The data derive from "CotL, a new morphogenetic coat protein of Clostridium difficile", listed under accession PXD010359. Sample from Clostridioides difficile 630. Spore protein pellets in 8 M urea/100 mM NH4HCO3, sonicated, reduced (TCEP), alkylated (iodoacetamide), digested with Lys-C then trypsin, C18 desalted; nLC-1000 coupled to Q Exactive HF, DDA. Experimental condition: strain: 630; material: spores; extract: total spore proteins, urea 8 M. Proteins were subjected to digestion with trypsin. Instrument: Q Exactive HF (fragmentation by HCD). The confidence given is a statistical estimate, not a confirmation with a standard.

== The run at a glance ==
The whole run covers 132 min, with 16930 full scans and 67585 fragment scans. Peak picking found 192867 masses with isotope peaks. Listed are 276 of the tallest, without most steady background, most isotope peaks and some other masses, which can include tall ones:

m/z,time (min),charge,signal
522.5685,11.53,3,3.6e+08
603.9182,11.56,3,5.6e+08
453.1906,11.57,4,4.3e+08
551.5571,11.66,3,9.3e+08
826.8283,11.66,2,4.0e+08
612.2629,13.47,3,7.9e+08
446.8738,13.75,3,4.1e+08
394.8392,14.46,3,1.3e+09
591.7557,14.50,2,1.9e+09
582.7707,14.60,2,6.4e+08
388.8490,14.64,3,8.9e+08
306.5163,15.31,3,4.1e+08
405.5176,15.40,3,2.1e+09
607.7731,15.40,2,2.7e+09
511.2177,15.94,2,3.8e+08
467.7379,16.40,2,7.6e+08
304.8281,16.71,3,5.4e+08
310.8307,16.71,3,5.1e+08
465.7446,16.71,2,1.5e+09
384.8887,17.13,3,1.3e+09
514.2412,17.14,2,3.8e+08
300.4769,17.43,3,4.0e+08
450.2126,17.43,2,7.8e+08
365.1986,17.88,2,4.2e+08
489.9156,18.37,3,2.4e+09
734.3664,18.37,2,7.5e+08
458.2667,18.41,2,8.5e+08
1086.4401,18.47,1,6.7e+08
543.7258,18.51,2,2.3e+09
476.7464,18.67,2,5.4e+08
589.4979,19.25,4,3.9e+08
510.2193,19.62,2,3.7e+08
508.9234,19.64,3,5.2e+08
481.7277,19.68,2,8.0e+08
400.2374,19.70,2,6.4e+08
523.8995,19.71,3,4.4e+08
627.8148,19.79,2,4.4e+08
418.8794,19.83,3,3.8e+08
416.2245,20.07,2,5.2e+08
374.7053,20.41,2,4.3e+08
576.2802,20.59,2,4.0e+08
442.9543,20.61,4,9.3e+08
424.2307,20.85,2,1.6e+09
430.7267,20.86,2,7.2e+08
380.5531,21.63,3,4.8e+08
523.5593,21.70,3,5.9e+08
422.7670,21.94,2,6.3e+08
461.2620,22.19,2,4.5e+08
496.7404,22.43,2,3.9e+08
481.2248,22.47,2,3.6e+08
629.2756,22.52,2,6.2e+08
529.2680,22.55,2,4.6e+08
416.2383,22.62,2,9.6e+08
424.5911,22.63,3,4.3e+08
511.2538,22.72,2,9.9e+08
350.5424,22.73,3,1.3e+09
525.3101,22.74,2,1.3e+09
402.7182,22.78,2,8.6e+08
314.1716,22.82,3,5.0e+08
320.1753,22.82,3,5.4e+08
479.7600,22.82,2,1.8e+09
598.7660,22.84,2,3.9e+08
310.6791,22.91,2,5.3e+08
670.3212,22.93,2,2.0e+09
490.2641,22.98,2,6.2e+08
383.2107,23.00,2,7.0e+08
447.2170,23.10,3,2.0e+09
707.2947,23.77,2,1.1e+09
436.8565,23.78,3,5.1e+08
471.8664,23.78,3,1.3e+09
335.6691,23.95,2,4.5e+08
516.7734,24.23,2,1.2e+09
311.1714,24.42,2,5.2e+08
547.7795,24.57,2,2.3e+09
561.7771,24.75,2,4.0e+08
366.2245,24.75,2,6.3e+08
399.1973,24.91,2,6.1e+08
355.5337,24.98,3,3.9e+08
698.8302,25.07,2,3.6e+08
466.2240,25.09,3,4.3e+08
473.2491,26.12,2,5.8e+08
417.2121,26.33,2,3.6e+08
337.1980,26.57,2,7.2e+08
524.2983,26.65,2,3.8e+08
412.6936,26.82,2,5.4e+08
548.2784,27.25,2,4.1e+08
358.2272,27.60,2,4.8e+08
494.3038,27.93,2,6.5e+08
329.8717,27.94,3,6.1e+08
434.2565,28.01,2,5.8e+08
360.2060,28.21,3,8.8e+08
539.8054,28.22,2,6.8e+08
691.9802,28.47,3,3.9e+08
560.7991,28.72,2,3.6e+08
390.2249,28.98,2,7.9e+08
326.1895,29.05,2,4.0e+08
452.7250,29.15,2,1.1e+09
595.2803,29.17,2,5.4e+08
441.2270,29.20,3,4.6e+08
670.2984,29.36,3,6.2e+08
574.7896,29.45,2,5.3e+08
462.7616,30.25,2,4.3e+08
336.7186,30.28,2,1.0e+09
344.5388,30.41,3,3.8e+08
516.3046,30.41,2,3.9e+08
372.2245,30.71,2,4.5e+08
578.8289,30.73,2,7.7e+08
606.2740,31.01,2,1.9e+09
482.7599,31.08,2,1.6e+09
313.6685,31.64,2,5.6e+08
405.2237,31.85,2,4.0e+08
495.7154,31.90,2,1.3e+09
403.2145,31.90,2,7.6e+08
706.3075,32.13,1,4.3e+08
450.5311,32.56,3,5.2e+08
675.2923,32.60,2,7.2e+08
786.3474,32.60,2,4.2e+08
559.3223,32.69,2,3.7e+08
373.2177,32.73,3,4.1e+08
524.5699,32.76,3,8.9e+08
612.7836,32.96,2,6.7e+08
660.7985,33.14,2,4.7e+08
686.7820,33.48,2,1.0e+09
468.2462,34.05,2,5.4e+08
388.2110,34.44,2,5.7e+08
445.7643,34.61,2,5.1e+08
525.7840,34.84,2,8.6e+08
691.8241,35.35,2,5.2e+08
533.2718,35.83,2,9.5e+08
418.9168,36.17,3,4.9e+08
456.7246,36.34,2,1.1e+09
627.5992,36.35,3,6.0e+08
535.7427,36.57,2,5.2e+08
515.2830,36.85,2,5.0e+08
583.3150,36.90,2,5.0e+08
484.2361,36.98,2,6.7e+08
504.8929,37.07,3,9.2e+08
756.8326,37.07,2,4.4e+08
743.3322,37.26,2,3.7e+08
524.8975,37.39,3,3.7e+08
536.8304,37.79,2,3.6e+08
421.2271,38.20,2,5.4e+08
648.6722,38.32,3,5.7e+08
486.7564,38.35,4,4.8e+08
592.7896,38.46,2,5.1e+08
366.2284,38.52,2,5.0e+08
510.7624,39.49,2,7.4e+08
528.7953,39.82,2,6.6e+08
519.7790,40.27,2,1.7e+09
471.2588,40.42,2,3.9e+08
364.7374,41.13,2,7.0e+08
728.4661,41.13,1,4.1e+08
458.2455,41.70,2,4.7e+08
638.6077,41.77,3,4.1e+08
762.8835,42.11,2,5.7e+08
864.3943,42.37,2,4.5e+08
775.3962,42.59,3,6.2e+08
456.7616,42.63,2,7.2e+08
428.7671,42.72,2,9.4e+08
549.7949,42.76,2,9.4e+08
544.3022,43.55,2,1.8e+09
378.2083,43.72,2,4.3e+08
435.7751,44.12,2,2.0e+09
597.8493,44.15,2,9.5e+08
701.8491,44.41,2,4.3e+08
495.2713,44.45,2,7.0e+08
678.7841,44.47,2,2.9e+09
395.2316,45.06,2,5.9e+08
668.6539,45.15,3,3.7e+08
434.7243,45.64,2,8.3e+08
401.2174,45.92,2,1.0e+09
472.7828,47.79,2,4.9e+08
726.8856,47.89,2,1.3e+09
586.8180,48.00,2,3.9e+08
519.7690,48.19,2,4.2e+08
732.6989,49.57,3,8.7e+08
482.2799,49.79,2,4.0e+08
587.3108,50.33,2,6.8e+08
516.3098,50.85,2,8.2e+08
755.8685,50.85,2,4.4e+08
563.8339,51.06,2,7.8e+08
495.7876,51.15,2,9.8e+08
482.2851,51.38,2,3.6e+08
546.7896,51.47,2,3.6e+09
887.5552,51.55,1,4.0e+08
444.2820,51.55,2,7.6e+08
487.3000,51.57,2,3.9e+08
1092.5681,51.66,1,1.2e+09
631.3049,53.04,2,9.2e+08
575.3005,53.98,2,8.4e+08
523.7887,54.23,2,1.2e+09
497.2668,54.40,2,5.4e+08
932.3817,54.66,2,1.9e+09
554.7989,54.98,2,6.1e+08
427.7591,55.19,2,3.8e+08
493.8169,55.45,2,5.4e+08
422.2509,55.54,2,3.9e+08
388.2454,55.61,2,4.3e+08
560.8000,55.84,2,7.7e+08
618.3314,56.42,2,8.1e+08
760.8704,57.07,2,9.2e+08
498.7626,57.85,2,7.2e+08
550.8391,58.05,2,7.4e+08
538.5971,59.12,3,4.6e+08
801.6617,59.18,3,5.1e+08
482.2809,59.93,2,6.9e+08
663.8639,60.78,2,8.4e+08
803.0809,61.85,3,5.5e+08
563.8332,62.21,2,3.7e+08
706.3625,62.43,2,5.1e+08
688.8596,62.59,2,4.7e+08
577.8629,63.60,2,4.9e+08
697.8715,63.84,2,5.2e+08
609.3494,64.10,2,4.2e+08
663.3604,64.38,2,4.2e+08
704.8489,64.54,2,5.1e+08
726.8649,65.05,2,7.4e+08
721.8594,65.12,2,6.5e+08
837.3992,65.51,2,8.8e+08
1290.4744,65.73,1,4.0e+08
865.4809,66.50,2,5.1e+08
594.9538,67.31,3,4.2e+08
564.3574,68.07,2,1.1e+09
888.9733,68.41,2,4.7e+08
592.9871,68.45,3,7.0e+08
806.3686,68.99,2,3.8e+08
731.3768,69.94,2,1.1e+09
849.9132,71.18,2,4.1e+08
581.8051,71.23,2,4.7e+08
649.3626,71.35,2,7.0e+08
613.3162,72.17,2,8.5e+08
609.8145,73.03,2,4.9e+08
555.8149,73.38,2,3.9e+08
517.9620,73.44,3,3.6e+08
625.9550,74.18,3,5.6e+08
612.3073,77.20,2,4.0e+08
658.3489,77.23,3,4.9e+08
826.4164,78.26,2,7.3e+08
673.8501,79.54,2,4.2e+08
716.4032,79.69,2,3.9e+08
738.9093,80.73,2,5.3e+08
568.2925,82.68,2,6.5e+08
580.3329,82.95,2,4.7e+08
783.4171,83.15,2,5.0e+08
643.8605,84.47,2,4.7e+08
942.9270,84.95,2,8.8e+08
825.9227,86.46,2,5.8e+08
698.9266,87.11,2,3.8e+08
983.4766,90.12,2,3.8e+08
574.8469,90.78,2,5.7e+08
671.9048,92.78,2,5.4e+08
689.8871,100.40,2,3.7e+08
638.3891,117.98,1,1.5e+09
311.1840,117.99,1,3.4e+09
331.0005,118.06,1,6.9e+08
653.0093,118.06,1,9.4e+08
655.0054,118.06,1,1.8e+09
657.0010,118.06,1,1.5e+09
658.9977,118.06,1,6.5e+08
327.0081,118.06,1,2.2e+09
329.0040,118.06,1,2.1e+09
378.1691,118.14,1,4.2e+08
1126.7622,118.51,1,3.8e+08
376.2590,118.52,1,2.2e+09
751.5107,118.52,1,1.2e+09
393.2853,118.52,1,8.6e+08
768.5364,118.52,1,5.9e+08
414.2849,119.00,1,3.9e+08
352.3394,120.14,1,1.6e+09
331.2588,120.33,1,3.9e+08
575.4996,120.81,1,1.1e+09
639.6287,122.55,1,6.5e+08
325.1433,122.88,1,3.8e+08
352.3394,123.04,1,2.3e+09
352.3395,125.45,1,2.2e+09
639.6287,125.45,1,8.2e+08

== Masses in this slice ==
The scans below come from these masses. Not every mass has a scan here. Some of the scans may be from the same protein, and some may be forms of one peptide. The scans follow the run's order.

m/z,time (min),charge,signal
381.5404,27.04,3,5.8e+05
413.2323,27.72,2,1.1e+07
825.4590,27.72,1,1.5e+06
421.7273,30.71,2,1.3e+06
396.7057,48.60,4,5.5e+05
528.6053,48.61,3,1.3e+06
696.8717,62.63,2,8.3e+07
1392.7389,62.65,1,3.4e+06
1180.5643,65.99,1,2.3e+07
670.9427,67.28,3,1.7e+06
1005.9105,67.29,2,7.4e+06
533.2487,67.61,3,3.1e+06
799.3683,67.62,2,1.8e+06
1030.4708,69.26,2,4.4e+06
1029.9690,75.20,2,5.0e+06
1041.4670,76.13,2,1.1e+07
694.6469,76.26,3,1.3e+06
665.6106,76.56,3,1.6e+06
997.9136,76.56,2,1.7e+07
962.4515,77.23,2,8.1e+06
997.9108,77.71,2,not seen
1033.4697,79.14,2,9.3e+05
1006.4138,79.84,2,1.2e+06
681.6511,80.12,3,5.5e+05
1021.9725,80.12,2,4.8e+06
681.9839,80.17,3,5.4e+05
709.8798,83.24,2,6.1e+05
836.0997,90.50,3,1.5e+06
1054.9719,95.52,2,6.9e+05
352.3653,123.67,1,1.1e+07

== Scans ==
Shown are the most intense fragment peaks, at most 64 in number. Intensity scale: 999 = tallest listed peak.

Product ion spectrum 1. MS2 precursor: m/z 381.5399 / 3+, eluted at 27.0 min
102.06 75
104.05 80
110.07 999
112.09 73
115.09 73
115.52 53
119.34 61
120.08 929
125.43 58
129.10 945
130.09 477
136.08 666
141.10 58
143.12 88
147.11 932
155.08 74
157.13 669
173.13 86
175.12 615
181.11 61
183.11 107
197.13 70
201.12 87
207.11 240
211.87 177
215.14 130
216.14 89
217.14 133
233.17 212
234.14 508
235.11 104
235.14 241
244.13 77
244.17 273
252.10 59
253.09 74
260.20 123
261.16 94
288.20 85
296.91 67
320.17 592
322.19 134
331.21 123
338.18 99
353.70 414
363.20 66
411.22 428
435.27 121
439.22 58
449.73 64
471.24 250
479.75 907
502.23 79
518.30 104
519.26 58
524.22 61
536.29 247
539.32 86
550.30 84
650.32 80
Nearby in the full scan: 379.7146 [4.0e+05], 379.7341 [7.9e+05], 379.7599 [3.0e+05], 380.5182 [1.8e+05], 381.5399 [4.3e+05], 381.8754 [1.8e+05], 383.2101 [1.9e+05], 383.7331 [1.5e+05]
Suggested sequence: ALHDRDIFR, 99%
Identified fragments: 110.07 -> imm(H); 112.09 -> imm(R-NH3); 120.08 -> imm(F); 157.13 -> a2; 175.12 -> y1; 253.09 -> internal HD; 320.17 -> y7+++; 322.19 -> b3; 353.70 -> y5++; 411.22 -> b7++; 435.27 -> y3; 471.24 -> y7-NH3++; 479.75 -> y7++; 536.29 -> y8++; 550.30 -> y4

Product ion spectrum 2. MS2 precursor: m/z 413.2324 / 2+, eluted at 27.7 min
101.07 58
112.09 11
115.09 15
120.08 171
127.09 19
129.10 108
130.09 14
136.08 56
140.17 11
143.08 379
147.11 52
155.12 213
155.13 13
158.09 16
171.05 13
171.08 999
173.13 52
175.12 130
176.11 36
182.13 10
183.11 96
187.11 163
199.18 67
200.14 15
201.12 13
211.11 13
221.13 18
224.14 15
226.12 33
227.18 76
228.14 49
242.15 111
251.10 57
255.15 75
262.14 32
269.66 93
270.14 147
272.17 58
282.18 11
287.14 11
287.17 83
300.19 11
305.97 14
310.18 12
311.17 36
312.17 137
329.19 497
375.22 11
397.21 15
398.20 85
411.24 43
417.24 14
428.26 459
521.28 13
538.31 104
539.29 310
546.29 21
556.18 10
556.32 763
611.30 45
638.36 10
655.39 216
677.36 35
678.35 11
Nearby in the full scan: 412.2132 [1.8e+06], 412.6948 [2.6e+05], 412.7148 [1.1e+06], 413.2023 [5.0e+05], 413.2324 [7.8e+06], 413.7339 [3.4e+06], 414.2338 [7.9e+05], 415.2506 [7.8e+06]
Suggested sequence: (+26)-SGVQVGPR, 85%; else something unlisted, 15%
Identified fragments: 101.07 -> imm(Q); 112.09 -> imm(R-NH3); 143.08 -> a2; 158.09 -> y1-NH3; 171.08 -> b2; 175.12 -> y1; 200.14 -> internal VQ-CO; 228.14 -> internal VQ; 242.15 -> a3; 255.15 -> y2-NH3; 270.14 -> b3; 272.17 -> y2; 312.17 -> y3-NH3; 329.19 -> y3; 398.20 -> b4; 411.24 -> y4-NH3; 428.26 -> y4; 539.29 -> y5-NH3; 556.32 -> y5; 638.36 -> y6-NH3; 655.39 -> y6

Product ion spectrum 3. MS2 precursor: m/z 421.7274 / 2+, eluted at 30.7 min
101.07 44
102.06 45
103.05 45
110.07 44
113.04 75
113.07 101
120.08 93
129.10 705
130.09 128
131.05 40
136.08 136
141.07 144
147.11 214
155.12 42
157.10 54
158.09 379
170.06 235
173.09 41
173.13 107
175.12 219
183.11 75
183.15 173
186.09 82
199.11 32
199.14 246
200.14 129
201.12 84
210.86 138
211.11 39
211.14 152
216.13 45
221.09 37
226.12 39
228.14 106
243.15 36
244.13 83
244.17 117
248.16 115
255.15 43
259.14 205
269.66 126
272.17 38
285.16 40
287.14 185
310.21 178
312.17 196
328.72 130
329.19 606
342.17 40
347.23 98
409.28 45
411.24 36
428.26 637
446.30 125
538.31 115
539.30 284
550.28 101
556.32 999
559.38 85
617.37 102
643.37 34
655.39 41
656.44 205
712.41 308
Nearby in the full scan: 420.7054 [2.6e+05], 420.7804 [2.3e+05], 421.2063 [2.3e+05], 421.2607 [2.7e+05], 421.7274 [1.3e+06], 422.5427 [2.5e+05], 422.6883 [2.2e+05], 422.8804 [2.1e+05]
Relative to scan 2, this peptide measures about 16.99 Da heavier. The peaks in common include that scan's y1, y2, y3, y4, y5 and y6. Moved by the same mass: scan 2's b3 to 287.14.
Suggested sequence: (carb)-SGVQVGPR, 90%
Identified fragments: 101.07 -> imm(Q); 103.05 -> a1; 129.10 -> internal GV-CO; 131.05 -> b1; 157.10 -> internal GV; 158.09 -> y1-NH3; 170.06 -> b2-H2O; 175.12 -> y1; 200.14 -> internal VQ-CO; 228.14 -> internal VQ; 255.15 -> y2-NH3; 259.14 -> a3; 272.17 -> y2; 285.16 -> internal GVQ; 287.14 -> b3; 312.17 -> y3-NH3; 329.19 -> y3; 411.24 -> y4-NH3; 428.26 -> y4; 539.30 -> y5-NH3; 556.32 -> y5; 655.39 -> y6; 712.41 -> y7

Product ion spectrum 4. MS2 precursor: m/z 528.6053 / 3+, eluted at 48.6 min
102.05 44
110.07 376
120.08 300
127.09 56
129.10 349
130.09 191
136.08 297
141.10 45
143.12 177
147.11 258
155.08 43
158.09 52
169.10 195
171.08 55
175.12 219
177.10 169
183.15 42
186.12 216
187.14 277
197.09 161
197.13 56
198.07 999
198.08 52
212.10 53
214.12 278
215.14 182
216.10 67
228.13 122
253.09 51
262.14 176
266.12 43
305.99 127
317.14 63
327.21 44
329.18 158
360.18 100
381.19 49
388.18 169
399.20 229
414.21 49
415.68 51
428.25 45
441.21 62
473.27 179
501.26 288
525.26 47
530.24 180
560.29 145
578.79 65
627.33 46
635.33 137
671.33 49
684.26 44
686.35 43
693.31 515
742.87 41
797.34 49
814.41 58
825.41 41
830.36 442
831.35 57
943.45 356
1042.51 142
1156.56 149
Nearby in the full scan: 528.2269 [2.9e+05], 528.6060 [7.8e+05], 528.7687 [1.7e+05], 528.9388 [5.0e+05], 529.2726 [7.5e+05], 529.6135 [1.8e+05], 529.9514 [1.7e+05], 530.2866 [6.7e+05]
Suggested sequence: VNTLNVIHYMHDK, 99%
Identified fragments: 110.07 -> imm(H); 129.10 -> y1-H2O; 130.09 -> y1-NH3; 136.08 -> imm(Y); 147.11 -> y1; 186.12 -> a2; 187.14 -> internal TL-CO; 197.09 -> b2-NH3; 197.13 -> internal TL-H2O; 214.12 -> b2; 215.14 -> internal TL; 216.10 -> internal NT; 228.13 -> internal LN; 253.09 -> internal HD; 262.14 -> y2; 327.21 -> internal LNV; 329.18 -> internal NTL; 381.19 -> y3-H2O; 399.20 -> y3; 414.21 -> internal IHY; 415.68 -> y6++; 428.25 -> b4; 525.26 -> b5-NH3; 530.24 -> y4; 578.79 -> y9++; 635.33 -> y10++; 693.31 -> y5; 742.87 -> y12++; 830.36 -> y6; 943.45 -> y7; 1042.51 -> y8; 1156.56 -> y9

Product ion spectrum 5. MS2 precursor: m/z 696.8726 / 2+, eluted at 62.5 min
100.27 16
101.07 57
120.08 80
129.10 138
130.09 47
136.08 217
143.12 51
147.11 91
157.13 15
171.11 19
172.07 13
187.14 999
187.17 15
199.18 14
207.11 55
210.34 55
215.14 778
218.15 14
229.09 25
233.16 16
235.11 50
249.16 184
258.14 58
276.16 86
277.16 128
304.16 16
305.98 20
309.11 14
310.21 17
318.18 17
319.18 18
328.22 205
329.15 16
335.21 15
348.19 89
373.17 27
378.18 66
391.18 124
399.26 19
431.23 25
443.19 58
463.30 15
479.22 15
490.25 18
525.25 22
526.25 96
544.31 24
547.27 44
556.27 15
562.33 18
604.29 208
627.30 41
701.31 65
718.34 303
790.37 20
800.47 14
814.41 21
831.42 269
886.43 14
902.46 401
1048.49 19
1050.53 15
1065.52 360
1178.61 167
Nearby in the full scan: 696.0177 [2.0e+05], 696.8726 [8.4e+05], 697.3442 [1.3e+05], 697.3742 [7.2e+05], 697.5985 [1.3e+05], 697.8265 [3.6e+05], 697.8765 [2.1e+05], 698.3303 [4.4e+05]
Suggested sequence: TLLYAINGGVDEK, 99%
Identified fragments: 129.10 -> y1-H2O; 130.09 -> y1-NH3; 136.08 -> imm(Y); 147.11 -> y1; 172.07 -> internal NG; 187.14 -> a2; 207.11 -> internal YA-CO; 215.14 -> b2; 229.09 -> internal NGG; 235.11 -> internal YA; 249.16 -> internal LY-CO; 258.14 -> y2-H2O; 276.16 -> y2; 277.16 -> internal LY; 310.21 -> b3-H2O; 328.22 -> b3; 329.15 -> internal GGVD; 348.19 -> internal LYA; 373.17 -> y3-H2O; 391.18 -> y3; 490.25 -> y4; 544.31 -> b5-H2O; 547.27 -> y5; 562.33 -> b5; 604.29 -> y6; 701.31 -> y7-NH3; 718.34 -> y7; 831.42 -> y8; 902.46 -> y9; 1048.49 -> y10-NH3; 1065.52 -> y10; 1178.61 -> y11

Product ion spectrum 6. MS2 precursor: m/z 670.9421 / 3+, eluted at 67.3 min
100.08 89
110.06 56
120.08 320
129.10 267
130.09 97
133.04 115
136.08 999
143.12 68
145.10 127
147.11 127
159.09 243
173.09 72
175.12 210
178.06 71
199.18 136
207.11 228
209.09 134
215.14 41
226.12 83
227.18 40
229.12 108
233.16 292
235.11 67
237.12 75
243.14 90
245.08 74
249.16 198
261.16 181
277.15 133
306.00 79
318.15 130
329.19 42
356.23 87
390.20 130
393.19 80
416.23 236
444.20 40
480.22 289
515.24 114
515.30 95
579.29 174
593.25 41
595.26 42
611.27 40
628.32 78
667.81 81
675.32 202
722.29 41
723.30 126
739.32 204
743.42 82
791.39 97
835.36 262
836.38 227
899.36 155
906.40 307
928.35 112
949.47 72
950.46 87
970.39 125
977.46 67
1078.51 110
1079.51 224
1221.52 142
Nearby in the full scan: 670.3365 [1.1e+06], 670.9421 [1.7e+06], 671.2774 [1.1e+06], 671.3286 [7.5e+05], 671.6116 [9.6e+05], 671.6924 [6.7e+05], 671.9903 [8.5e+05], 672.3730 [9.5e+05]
Suggested sequence: AYWGDDYGIAC(cam)C(cam)VSAM(ox)R, 99%
Identified fragments: 133.04 -> imm(C(cam)); 136.08 -> imm(Y); 159.09 -> imm(W); 175.12 -> y1; 207.11 -> a2; 235.11 -> b2; 329.19 -> y3-CH4SO; 393.19 -> y3; 416.23 -> y4-CH4SO; 480.22 -> y4; 579.29 -> y5; 675.32 -> y6-CH4SO; 722.29 -> y6-NH3; 739.32 -> y6; 899.36 -> y7; 928.35 -> b8; 970.39 -> y8

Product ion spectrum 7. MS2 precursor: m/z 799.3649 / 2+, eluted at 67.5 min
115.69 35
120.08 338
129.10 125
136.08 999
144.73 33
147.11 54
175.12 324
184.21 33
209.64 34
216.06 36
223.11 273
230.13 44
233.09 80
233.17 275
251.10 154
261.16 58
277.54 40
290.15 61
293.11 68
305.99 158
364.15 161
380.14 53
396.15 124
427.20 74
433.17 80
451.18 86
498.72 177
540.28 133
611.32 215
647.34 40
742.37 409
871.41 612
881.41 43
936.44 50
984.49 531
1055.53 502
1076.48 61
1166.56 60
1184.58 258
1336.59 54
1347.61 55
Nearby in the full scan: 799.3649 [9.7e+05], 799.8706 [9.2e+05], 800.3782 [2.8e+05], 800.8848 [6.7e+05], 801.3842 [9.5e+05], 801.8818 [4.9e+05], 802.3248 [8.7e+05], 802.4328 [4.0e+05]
Suggested sequence: YSYEALEMALHDR, 90%
Identified fragments: 136.08 -> imm(Y); 175.12 -> y1; 223.11 -> a2; 233.09 -> b2-H2O; 251.10 -> b2; 290.15 -> y2; 293.11 -> internal YE; 364.15 -> internal YEA; 380.14 -> internal SYE; 396.15 -> b3-H2O; 427.20 -> y3; 451.18 -> internal SYEA; 540.28 -> y4; 611.32 -> y5; 742.37 -> y6; 871.41 -> y7; 984.49 -> y8; 1055.53 -> y9; 1166.56 -> y10-H2O; 1184.58 -> y10

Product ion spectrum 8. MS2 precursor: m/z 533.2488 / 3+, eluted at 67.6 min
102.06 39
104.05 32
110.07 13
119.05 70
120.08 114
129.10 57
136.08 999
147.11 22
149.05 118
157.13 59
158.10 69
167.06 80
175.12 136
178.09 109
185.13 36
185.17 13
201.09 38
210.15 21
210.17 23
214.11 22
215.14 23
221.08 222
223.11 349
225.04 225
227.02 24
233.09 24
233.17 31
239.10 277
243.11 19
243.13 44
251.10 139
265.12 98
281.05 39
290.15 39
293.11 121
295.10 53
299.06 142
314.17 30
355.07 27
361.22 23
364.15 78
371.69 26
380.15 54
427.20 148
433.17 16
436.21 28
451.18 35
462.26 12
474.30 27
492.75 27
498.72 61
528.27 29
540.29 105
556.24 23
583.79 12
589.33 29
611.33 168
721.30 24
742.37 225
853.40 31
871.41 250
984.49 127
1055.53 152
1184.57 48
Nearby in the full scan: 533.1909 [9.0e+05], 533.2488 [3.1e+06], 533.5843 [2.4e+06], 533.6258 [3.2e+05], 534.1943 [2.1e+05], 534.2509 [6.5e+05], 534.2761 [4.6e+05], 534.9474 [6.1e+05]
The same neutral mass as scan 7, at another charge and at about the same time. The peaks in common include scan 7's y3, y4, y5, y6, y7, y8, y9 and y10.
Suggested sequence: YSYEALEMALHDR, 99%
Identified fragments: 102.06 -> imm(E); 104.05 -> imm(M); 110.07 -> imm(H); 136.08 -> imm(Y); 157.13 -> internal AL-CO; 175.12 -> y1; 185.13 -> internal AL; 201.09 -> internal EA; 214.11 -> y3++; 215.14 -> internal LE-CO; 223.11 -> a2; 233.09 -> b2-H2O; 243.13 -> internal LE; 251.10 -> b2; 265.12 -> internal YE-CO; 290.15 -> y2; 293.11 -> internal YE; 314.17 -> internal EAL; 364.15 -> internal YEA; 371.69 -> y6++; 380.15 -> internal SYE; 427.20 -> y3; 436.21 -> y7++; 451.18 -> internal SYEA; 492.75 -> y8++; 528.27 -> y9++; 540.29 -> y4; 583.79 -> y10-H2O++; 611.33 -> y5; 742.37 -> y6; 853.40 -> y7-H2O; 871.41 -> y7; 984.49 -> y8; 1055.53 -> y9; 1184.57 -> y10

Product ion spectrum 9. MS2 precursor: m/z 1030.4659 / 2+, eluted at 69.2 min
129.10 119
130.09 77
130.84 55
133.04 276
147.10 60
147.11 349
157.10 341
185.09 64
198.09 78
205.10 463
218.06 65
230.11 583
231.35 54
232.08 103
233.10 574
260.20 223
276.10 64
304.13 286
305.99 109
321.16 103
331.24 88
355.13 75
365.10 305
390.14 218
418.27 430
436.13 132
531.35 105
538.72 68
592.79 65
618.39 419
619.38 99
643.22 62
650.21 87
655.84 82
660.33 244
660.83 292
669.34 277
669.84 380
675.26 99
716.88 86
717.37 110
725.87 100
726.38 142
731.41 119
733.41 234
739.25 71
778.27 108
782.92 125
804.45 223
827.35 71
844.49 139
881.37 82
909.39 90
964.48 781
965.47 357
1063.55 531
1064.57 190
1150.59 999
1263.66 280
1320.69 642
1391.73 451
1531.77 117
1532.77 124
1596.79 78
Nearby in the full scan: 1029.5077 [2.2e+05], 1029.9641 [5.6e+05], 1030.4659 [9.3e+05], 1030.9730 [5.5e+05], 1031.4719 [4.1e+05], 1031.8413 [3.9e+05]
Suggested sequence: TMAC(cam)GM(ox)AGLSVC(cam)ADSLSAIK isolated at M+1, 99%
Identified fragments: 129.10 -> y1-H2O; 130.09 -> y1-NH3; 133.04 -> imm(C(cam)); 147.11 -> y1; 205.10 -> a2; 232.08 -> internal AC(cam); 233.10 -> b2; 260.20 -> y2; 276.10 -> internal GM(ox)A; 304.13 -> b3; 331.24 -> y3; 365.10 -> internal C(cam)GM(ox); 418.27 -> y4; 436.13 -> internal AC(cam)GM(ox); 531.35 -> y5; 618.39 -> y6; 650.21 -> b6-H2O; 675.26 -> b7-CH4SO; 733.41 -> y7; 739.25 -> b7; 778.27 -> b8-H2O; 804.45 -> y8; 964.48 -> y9; 1063.55 -> y10; 1150.59 -> y11; 1263.66 -> y12; 1320.69 -> y13; 1391.73 -> y14

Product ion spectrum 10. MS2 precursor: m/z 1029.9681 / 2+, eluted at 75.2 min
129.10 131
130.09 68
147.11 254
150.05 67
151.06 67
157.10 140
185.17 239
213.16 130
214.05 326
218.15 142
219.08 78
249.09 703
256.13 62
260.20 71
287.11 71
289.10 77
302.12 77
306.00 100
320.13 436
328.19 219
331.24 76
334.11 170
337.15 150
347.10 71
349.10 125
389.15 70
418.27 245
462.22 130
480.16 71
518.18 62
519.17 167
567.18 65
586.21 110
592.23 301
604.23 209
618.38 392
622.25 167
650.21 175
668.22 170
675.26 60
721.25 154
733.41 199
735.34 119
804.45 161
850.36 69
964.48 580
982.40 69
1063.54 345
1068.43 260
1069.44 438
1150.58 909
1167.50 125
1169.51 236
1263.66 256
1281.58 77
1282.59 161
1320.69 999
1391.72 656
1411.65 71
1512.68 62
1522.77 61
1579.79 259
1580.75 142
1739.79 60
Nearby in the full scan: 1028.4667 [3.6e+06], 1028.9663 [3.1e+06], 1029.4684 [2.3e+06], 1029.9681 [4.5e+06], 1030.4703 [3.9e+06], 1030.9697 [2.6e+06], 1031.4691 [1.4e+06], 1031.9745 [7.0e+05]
Suggested sequence: TM(ox)AC(cam)GMAGLSVC(cam)ADSLSAIK, 99%
Identified fragments: 129.10 -> y1-H2O; 130.09 -> y1-NH3; 147.11 -> y1; 219.08 -> internal M(ox)A; 249.09 -> b2; 256.13 -> b3-CH4SO; 260.20 -> y2; 289.10 -> internal AC(cam)G; 302.12 -> b3-H2O; 320.13 -> b3; 331.24 -> y3; 347.10 -> internal C(cam)AD; 349.10 -> internal C(cam)GM; 418.27 -> y4; 480.16 -> b4; 519.17 -> b5-H2O; 618.38 -> y6; 650.21 -> b6-H2O; 668.22 -> b6; 675.26 -> b7-CH4SO; 721.25 -> b7-H2O; 733.41 -> y7; 804.45 -> y8; 964.48 -> y9; 1063.54 -> y10; 1150.58 -> y11; 1263.66 -> y12; 1320.69 -> y13; 1391.72 -> y14; 1522.77 -> y15; 1579.79 -> y16; 1739.79 -> y17
Probably mixed in: IVDAM(ox)TELVSMDIC(cam)EDAK (2+, m/z 1028.47): 213.16 -> b2; 218.15 -> y2; 328.19 -> b3; 462.22 -> y4; 622.25 -> y5; 735.34 -> y6; 850.36 -> y7; 1068.43 -> y9; 1167.50 -> y10

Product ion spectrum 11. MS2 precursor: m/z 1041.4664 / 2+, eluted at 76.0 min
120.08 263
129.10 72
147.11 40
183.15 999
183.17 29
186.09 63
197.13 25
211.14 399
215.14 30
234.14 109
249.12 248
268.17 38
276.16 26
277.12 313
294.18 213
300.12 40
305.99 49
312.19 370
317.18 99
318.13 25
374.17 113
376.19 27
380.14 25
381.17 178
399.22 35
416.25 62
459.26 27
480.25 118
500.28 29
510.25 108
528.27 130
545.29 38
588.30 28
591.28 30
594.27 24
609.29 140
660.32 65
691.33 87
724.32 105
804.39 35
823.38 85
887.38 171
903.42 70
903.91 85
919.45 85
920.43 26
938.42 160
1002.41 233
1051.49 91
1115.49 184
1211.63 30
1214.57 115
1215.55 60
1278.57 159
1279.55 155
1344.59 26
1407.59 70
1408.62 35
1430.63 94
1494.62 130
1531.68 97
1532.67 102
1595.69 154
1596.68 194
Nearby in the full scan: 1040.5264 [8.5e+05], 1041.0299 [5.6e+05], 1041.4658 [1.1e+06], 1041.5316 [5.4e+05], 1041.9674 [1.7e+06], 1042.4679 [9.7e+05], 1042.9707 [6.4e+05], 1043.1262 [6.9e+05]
Suggested sequence: FEPITSEYLDYDEVM(ox)SK, 99%
Identified fragments: 120.08 -> imm(F); 129.10 -> y1-H2O; 147.11 -> y1; 234.14 -> y2; 249.12 -> a2; 277.12 -> b2; 294.18 -> internal PIT-H2O; 300.12 -> internal TSE-H2O; 312.19 -> internal PIT; 317.18 -> y3-CH4SO; 318.13 -> internal TSE; 374.17 -> b3; 380.14 -> internal SEY; 381.17 -> y3; 399.22 -> internal PITS; 416.25 -> y4-CH4SO; 480.25 -> y4; 528.27 -> internal PITSE; 545.29 -> y5-CH4SO; 588.30 -> b5; 591.28 -> y5-H2O; 609.29 -> y5; 660.32 -> y6-CH4SO; 691.33 -> internal PITSEY; 724.32 -> y6; 823.38 -> y7-CH4SO; 887.38 -> y7; 903.42 -> y15++; 1002.41 -> y8; 1051.49 -> y9-CH4SO; 1115.49 -> y9; 1278.57 -> y10; 1407.59 -> y11; 1430.63 -> y12-CH4SO; 1494.62 -> y12; 1531.68 -> y13-CH4SO; 1532.67 -> y13-CH4SO 13C; 1595.69 -> y13; 1596.68 -> y13 13C

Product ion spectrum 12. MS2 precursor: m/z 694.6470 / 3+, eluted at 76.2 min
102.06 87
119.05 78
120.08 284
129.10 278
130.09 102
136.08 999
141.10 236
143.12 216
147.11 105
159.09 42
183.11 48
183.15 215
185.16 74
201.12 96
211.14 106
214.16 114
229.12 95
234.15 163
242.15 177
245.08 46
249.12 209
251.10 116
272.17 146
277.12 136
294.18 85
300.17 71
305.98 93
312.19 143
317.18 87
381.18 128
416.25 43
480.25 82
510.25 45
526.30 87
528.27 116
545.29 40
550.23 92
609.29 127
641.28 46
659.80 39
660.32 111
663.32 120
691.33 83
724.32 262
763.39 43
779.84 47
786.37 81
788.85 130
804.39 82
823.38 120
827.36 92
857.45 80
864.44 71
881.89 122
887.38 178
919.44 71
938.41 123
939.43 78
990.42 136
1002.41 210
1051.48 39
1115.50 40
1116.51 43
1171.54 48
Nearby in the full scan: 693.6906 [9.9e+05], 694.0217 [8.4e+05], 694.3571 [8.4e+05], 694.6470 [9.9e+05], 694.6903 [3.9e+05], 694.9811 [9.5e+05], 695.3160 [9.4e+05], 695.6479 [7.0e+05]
Same neutral mass as scan 11, in a different charge state and at about the same time. Recurring here: that scan's y2, y3, y4, y5, y6, y7, y8 and y9.
Suggested sequence: FEPITSEYLDYDEVM(ox)SK, 99%
Identified fragments: 102.06 -> imm(E); 120.08 -> imm(F); 129.10 -> y1-H2O; 130.09 -> y1-NH3; 136.08 -> imm(Y); 147.11 -> y1; 183.15 -> internal PI-CO; 201.12 -> internal LD-CO; 211.14 -> internal PI; 229.12 -> internal LD; 234.15 -> y2; 245.08 -> internal DE; 249.12 -> a2; 277.12 -> b2; 294.18 -> internal PIT-H2O; 312.19 -> internal PIT; 317.18 -> y3-CH4SO; 381.18 -> y3; 416.25 -> y4-CH4SO; 480.25 -> y4; 528.27 -> internal PITSE; 545.29 -> y5-CH4SO; 609.29 -> y5; 660.32 -> y6-CH4SO; 691.33 -> internal PITSEY; 724.32 -> y6; 786.37 -> b7-H2O; 804.39 -> b7; 823.38 -> y7-CH4SO; 887.38 -> y7; 938.41 -> y8-CH4SO; 1002.41 -> y8; 1115.50 -> y9

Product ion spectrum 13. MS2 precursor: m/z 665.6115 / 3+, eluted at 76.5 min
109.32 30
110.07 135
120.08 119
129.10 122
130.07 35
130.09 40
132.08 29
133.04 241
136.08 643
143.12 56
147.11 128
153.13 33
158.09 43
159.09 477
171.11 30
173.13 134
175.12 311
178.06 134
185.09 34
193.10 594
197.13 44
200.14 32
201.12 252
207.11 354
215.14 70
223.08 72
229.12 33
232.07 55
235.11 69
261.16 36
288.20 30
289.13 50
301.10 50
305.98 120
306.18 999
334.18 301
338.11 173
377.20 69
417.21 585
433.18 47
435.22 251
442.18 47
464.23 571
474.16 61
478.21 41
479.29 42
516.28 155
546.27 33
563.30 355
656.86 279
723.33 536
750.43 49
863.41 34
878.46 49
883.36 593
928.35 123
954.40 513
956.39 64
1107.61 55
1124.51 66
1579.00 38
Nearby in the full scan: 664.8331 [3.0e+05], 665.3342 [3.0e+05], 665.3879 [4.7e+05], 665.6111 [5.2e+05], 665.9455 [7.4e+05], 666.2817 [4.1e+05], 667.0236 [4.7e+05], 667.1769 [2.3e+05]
Compared with scan 6, this peptide measures about 15.99 Da lighter. The peaks in common include scan 6's b2, b8 and y1. Shifted by that mass: scan 6's y3 to 377.20, y4 to 464.23, y5 to 563.30, y6 to 723.33, y7 to 883.36.
Suggested sequence: AYWGDDYGIAC(cam)C(cam)VSAMR, 99%
Identified fragments: 133.04 -> imm(C(cam)); 136.08 -> imm(Y); 143.12 -> internal GI-CO; 158.09 -> y1-NH3; 159.09 -> imm(W); 171.11 -> internal GI; 175.12 -> y1; 207.11 -> a2; 232.07 -> internal AC(cam); 235.11 -> b2; 289.13 -> y2-NH3; 334.18 -> internal YGI; 377.20 -> y3; 433.18 -> y7-H2O++; 442.18 -> y7++; 464.23 -> y4; 474.16 -> internal WGDD; 478.21 -> b4; 546.27 -> y5-NH3; 563.30 -> y5; 723.33 -> y6; 883.36 -> y7; 928.35 -> b8; 954.40 -> y8; 1124.51 -> y10

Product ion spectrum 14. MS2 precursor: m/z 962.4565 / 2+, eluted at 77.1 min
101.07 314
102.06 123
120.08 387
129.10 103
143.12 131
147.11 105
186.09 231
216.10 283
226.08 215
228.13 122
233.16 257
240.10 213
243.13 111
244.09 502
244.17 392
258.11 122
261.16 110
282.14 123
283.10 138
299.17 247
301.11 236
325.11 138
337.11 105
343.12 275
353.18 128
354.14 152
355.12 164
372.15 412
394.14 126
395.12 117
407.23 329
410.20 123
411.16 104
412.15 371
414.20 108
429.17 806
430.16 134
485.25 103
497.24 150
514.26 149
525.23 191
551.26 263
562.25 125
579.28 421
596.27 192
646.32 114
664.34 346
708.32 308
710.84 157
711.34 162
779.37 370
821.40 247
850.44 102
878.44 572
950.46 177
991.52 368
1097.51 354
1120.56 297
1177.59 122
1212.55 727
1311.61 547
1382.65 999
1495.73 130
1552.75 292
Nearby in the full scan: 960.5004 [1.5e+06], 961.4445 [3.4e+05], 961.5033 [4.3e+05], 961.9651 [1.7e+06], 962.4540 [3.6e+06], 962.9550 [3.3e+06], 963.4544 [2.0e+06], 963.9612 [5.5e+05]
Suggested sequence: NEQGIAVDFEIEGDYPK, 99%
Identified fragments: 101.07 -> imm(Q); 102.06 -> imm(E); 120.08 -> imm(F); 129.10 -> y1-H2O; 147.11 -> y1; 186.09 -> internal QG; 216.10 -> a2; 226.08 -> b2-H2O; 240.10 -> internal EQ-H2O; 243.13 -> internal EI; 244.09 -> b2; 244.17 -> y2; 258.11 -> internal EQ; 299.17 -> internal QGI; 354.14 -> b3-H2O; 355.12 -> b3-NH3; 372.15 -> b3; 407.23 -> y3; 411.16 -> b4-H2O; 412.15 -> b4-NH3; 429.17 -> b4; 525.23 -> b5-NH3; 562.25 -> y5-NH3; 579.28 -> y5; 596.27 -> b6-NH3; 708.32 -> y6; 821.40 -> y7; 950.46 -> y8; 1097.51 -> y9; 1212.55 -> y10; 1311.61 -> y11; 1382.65 -> y12; 1495.73 -> y13; 1552.75 -> y14

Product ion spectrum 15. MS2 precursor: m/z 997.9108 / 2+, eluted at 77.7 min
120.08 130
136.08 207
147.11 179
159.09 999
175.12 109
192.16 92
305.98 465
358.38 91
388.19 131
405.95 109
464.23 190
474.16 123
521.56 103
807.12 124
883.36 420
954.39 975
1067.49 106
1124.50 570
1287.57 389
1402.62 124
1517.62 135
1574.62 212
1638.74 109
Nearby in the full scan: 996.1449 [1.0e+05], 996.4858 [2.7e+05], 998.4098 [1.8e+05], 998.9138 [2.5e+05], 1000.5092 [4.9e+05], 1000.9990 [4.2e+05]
Same neutral mass as scan 13, in a different charge state. The peaks in common include that scan's y1, y4, y7, y8 and y10.
Suggested sequence: AYWGDDYGIAC(cam)C(cam)VSAMR, 99%
Identified fragments: 136.08 -> imm(Y); 159.09 -> imm(W); 175.12 -> y1; 464.23 -> y4; 474.16 -> internal WGDD; 883.36 -> y7; 954.39 -> y8; 1067.49 -> y9; 1124.50 -> y10; 1287.57 -> y11; 1517.62 -> y13; 1574.62 -> y14

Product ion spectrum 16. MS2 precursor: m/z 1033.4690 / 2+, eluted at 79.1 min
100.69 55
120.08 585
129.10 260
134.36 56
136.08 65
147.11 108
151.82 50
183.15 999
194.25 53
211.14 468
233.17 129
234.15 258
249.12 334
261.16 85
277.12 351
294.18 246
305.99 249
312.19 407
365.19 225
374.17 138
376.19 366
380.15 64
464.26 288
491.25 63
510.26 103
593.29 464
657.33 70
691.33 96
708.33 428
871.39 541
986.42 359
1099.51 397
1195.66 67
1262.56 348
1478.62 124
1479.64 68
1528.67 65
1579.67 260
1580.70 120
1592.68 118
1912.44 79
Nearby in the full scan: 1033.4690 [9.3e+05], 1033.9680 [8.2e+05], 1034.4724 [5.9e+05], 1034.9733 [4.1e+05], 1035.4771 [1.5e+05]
Relative to scan 11, the neutral mass is about 15.99 Da lighter. The peaks in common include that scan's b2, b3, y1 and y2. Shifted by that mass: that scan's y3 to 365.19, y4 to 464.26, y5 to 593.29, y6 to 708.33, y7 to 871.39.
Suggested sequence: FEPITSEYLDYDEVMSK, 99%
Identified fragments: 120.08 -> imm(F); 129.10 -> y1-H2O; 136.08 -> imm(Y); 147.11 -> y1; 183.15 -> internal PI-CO; 211.14 -> internal PI; 234.15 -> y2; 249.12 -> a2; 277.12 -> b2; 294.18 -> internal PIT-H2O; 312.19 -> internal PIT; 365.19 -> y3; 374.17 -> b3; 380.15 -> internal SEY; 464.26 -> y4; 593.29 -> y5; 657.33 -> b6-H2O; 691.33 -> internal PITSEY; 708.33 -> y6; 871.39 -> y7; 986.42 -> y8; 1099.51 -> y9; 1262.56 -> y10; 1579.67 -> y13

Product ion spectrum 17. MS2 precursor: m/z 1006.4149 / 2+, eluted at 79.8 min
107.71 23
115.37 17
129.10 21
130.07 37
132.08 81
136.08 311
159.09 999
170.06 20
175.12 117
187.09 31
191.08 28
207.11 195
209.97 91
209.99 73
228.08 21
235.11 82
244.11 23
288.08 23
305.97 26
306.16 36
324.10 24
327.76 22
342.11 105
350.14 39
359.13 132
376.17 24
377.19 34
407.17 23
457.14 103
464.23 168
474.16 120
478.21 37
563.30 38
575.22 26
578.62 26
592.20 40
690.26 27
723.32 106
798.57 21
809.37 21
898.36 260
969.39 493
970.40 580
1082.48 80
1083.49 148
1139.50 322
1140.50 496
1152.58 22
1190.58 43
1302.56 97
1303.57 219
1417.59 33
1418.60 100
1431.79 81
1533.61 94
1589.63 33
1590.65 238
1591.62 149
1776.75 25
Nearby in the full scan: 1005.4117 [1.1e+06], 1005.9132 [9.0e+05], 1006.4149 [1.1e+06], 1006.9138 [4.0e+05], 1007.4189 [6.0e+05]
Suggested sequence: AYWGDDYGIAC(cam)C(cam)VSAM(ox)R isolated at M+1, 99%
Identified fragments: 136.08 -> imm(Y); 159.09 -> imm(W); 175.12 -> y1; 207.11 -> a2; 235.11 -> b2; 376.17 -> y3-NH3; 407.17 -> internal YWG; 474.16 -> internal WGDD; 478.21 -> b4; 575.22 -> b5-H2O; 690.26 -> b6-H2O; 970.40 -> y8; 1083.49 -> y9; 1140.50 -> y10; 1303.57 -> y11; 1418.60 -> y12; 1533.61 -> y13; 1590.65 -> y14; 1776.75 -> y15

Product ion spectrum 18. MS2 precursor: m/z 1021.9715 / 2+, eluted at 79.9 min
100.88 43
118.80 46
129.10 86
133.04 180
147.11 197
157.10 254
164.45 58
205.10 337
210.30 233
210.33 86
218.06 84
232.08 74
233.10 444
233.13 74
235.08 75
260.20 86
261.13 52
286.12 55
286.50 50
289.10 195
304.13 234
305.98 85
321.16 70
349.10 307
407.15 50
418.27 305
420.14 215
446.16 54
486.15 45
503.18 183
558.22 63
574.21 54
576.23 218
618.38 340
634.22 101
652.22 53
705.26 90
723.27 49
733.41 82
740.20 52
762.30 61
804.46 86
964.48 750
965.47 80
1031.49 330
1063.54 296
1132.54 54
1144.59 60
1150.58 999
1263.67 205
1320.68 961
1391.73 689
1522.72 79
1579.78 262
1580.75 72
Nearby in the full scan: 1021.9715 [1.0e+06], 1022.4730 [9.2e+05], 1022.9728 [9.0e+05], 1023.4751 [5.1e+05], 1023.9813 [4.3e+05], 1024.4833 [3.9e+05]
Against scan 10, the neutral mass is about 15.99 Da lighter. Shared peaks include scan 10's y8, y9, y10, y11, y12, y13, y14 and y16. Shifted by that mass: that scan's b2 to 233.10, b3 to 304.13, b6 to 652.22.
Suggested sequence: TMAC(cam)GMAGLSVC(cam)ADSLSAIK, 99%
Identified fragments: 129.10 -> y1-H2O; 133.04 -> imm(C(cam)); 147.11 -> y1; 205.10 -> a2; 218.06 -> internal C(cam)G; 232.08 -> internal AC(cam); 233.10 -> b2; 260.20 -> y2; 286.12 -> b3-H2O; 289.10 -> internal AC(cam)G; 304.13 -> b3; 349.10 -> internal C(cam)GM; 418.27 -> y4; 420.14 -> internal MAC(cam)G; 503.18 -> b5-H2O; 618.38 -> y6; 634.22 -> b6-H2O; 652.22 -> b6; 705.26 -> b7-H2O; 723.27 -> b7; 733.41 -> y7; 804.46 -> y8; 964.48 -> y9; 1063.54 -> y10; 1150.58 -> y11; 1263.67 -> y12; 1320.68 -> y13; 1391.73 -> y14; 1579.78 -> y16

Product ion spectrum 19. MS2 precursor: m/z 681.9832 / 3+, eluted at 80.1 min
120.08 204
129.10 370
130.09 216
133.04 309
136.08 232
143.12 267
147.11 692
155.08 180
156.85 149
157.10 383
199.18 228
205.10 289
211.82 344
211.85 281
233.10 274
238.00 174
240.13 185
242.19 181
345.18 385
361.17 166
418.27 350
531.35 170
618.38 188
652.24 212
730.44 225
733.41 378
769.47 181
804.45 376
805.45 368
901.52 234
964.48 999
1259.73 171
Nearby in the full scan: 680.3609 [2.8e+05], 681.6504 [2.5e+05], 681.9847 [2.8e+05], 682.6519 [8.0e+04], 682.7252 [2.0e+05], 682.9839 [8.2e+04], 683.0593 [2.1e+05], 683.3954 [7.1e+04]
Suggested sequence: TMAC(cam)GMAGLSVC(cam)ADSLSAIK isolated at M+1, 90%
Identified fragments: 129.10 -> y1-H2O; 130.09 -> y1-NH3; 133.04 -> imm(C(cam)); 147.11 -> y1; 205.10 -> a2; 233.10 -> b2; 242.19 -> y2-H2O; 418.27 -> y4; 531.35 -> y5; 618.38 -> y6; 733.41 -> y7; 804.45 -> y8; 964.48 -> y9

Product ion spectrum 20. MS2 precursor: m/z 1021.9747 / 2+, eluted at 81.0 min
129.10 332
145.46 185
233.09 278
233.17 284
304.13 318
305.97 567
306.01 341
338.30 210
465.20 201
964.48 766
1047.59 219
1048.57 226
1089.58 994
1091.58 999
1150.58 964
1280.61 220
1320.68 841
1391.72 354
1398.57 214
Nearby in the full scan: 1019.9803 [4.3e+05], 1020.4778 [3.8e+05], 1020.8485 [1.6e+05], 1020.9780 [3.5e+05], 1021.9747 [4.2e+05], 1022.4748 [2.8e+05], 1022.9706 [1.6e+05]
Same precursor as scan 18. Shared peaks include that scan's b2, b3, y9, y11, y13 and y14.
Suggested sequence: TMAC(cam)GMAGLSVC(cam)ADSLSAIK, 90%
Identified fragments: 129.10 -> y1-H2O; 233.09 -> b2; 304.13 -> b3; 964.48 -> y9; 1150.58 -> y11; 1320.68 -> y13; 1391.72 -> y14

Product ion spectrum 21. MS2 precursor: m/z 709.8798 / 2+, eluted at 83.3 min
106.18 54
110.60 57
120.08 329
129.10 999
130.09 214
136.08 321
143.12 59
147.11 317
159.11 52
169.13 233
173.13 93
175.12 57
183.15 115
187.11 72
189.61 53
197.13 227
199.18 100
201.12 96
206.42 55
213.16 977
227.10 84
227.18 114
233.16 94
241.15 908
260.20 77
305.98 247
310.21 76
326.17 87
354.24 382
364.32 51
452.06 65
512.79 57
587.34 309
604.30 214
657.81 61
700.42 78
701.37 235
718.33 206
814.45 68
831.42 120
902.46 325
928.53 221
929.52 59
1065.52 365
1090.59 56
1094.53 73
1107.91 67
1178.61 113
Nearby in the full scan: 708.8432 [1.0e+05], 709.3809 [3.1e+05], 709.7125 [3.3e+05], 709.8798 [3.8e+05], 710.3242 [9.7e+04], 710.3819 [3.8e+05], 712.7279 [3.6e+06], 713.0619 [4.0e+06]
Relative to scan 5, the neutral mass is about 26.01 Da heavier. The peaks in common include that scan's y1, y6, y7, y8, y9, y10 and y11. Moved by the same mass: scan 5's b2 to 241.15, b3 to 354.24.
Suggested sequence: (+26)-TLLYAINGGVDEK, 85%; else something unlisted, 15%
Identified fragments: 129.10 -> y1-H2O; 130.09 -> y1-NH3; 136.08 -> imm(Y); 147.11 -> y1; 199.18 -> internal LL-CO; 213.16 -> a2; 227.18 -> internal LL; 241.15 -> b2; 354.24 -> b3; 604.30 -> y6; 701.37 -> parent-NH3++; 718.33 -> y7; 831.42 -> y8; 902.46 -> y9; 929.52 -> b9; 1065.52 -> y10; 1178.61 -> y11

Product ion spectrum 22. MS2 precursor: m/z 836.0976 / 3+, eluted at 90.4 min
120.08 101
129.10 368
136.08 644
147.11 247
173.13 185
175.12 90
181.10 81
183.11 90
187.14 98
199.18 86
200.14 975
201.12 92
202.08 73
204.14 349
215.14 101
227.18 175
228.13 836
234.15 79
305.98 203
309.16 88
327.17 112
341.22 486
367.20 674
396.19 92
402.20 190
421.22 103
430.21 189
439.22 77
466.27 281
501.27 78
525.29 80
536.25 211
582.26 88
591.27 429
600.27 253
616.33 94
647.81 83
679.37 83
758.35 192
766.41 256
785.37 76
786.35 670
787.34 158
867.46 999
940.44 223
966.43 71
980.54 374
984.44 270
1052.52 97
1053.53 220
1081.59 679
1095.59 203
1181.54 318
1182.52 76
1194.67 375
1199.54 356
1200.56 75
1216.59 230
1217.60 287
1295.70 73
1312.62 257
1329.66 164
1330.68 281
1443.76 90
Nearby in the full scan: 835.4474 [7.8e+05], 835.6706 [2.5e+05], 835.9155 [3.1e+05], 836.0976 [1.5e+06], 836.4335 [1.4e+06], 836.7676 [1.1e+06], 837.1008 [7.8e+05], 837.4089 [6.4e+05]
Suggested sequence: TYRN(deam)SYPTQSILTITSNVVYGK, 98%
Identified fragments: 129.10 -> y1-H2O; 136.08 -> imm(Y); 147.11 -> y1; 173.13 -> internal SI-CO; 183.11 -> internal SI-H2O; 187.14 -> internal LT-CO; 199.18 -> internal IL-CO; 201.12 -> internal SI; 202.08 -> internal SN; 204.14 -> y2; 215.14 -> internal LT; 227.18 -> internal IL; 309.16 -> internal PTQ-H2O; 327.17 -> internal PTQ; 367.20 -> y3; 402.20 -> internal TSNV; 421.22 -> b3; 466.27 -> y4; 536.25 -> b4; 591.27 -> b10-H2O++; 600.27 -> b10++; 647.81 -> b11-H2O++; 679.37 -> y6; 758.35 -> a6; 766.41 -> y7; 786.35 -> b6; 867.46 -> y8; 966.43 -> b8-H2O; 980.54 -> y9; 984.44 -> b8; 1081.59 -> y10; 1181.54 -> b10-H2O; 1182.52 -> b10-NH3; 1194.67 -> y11; 1199.54 -> b10; 1312.62 -> b11

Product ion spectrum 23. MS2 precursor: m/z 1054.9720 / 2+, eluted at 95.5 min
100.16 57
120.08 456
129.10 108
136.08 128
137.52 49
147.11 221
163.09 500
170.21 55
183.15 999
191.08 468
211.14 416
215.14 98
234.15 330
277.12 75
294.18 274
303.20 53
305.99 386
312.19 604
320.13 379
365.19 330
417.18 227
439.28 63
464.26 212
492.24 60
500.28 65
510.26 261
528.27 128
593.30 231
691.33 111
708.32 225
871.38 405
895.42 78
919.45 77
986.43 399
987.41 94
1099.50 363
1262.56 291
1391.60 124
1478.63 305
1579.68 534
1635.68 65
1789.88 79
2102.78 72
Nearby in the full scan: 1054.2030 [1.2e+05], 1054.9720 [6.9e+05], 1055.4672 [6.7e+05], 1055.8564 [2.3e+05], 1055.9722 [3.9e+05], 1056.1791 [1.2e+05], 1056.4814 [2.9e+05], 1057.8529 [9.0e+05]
Against scan 16, this peptide measures about 43.01 Da heavier. Shared peaks include scan 16's y4, y5, y6, y7, y8, y9, y10 and y13. Shifted by that mass: scan 16's b2 to 320.13, b3 to 417.18.
Suggested sequence: (carb)-FEPITSEYLDYDEVMSK, 85%; else something unlisted, 15%
Identified fragments: 120.08 -> imm(F); 129.10 -> y1-H2O; 136.08 -> imm(Y); 147.11 -> y1; 163.09 -> a1; 183.15 -> internal PI-CO; 191.08 -> b1; 211.14 -> internal PI; 215.14 -> internal IT; 234.15 -> y2; 294.18 -> internal PIT-H2O; 312.19 -> internal PIT; 320.13 -> b2; 365.19 -> y3; 417.18 -> b3; 464.26 -> y4; 528.27 -> internal PITSE; 593.30 -> y5; 691.33 -> internal PITSEY; 708.32 -> y6; 871.38 -> y7; 895.42 -> y15++; 986.43 -> y8; 1099.50 -> y9; 1262.56 -> y10; 1391.60 -> y11; 1478.63 -> y12; 1579.68 -> y13

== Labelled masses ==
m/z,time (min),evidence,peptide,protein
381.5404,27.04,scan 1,ALHDRDIFR,plfB
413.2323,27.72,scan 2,(+26)-SGVQVGPR,plfB
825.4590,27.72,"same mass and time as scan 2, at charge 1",(+26)-SGVQVGPR,plfB
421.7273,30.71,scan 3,(carb)-SGVQVGPR,plfB
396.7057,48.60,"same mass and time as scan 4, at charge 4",VNTLNVIHYMHDK,plfB
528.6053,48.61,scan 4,VNTLNVIHYMHDK,plfB
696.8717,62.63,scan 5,TLLYAINGGVDEK,plfB
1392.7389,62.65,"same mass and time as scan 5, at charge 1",TLLYAINGGVDEK,plfB
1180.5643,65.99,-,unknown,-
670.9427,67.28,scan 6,AYWGDDYGIAC(cam)C(cam)VSAM(ox)R,plfB
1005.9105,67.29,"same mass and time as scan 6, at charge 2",AYWGDDYGIAC(cam)C(cam)VSAM(ox)R,plfB
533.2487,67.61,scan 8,YSYEALEMALHDR,plfB
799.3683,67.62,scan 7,YSYEALEMALHDR,plfB
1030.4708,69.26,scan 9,TMAC(cam)GM(ox)AGLSVC(cam)ADSLSAIK isolated at M+1,plfB
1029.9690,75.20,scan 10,TM(ox)AC(cam)GMAGLSVC(cam)ADSLSAIK,plfB
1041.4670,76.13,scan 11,FEPITSEYLDYDEVM(ox)SK,plfB
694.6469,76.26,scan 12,FEPITSEYLDYDEVM(ox)SK,plfB
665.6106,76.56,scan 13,AYWGDDYGIAC(cam)C(cam)VSAMR,plfB
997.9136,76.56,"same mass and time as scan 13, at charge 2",AYWGDDYGIAC(cam)C(cam)VSAMR,plfB
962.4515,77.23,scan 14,NEQGIAVDFEIEGDYPK,plfB
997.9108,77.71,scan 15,AYWGDDYGIAC(cam)C(cam)VSAMR,plfB
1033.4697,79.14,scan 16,FEPITSEYLDYDEVMSK,plfB
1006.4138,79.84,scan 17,AYWGDDYGIAC(cam)C(cam)VSAM(ox)R isolated at M+1,plfB
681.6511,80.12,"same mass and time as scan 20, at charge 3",TMAC(cam)GMAGLSVC(cam)ADSLSAIK,plfB
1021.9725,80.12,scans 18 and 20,TMAC(cam)GMAGLSVC(cam)ADSLSAIK,plfB
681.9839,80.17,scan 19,TMAC(cam)GMAGLSVC(cam)ADSLSAIK isolated at M+1,plfB
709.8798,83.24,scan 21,(+26)-TLLYAINGGVDEK,plfB
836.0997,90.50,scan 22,TYRN(deam)SYPTQSILTITSNVVYGK,plfB
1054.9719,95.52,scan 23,(carb)-FEPITSEYLDYDEVMSK,plfB
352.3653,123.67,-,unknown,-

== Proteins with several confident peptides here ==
- Scans 1, 2, 3, 4, 5, 6, 7, 8, 9, 10, 11, 12, 13, 14, 15, 16, 17, 18, 19, 20, 21, 22 and 23: 10 peptides of Formate acetyltransferase (plfB, Q189V5). These scans cover residues 396-412, 429-466, 479-528, 537-553 and 581-602 of its 743 residues.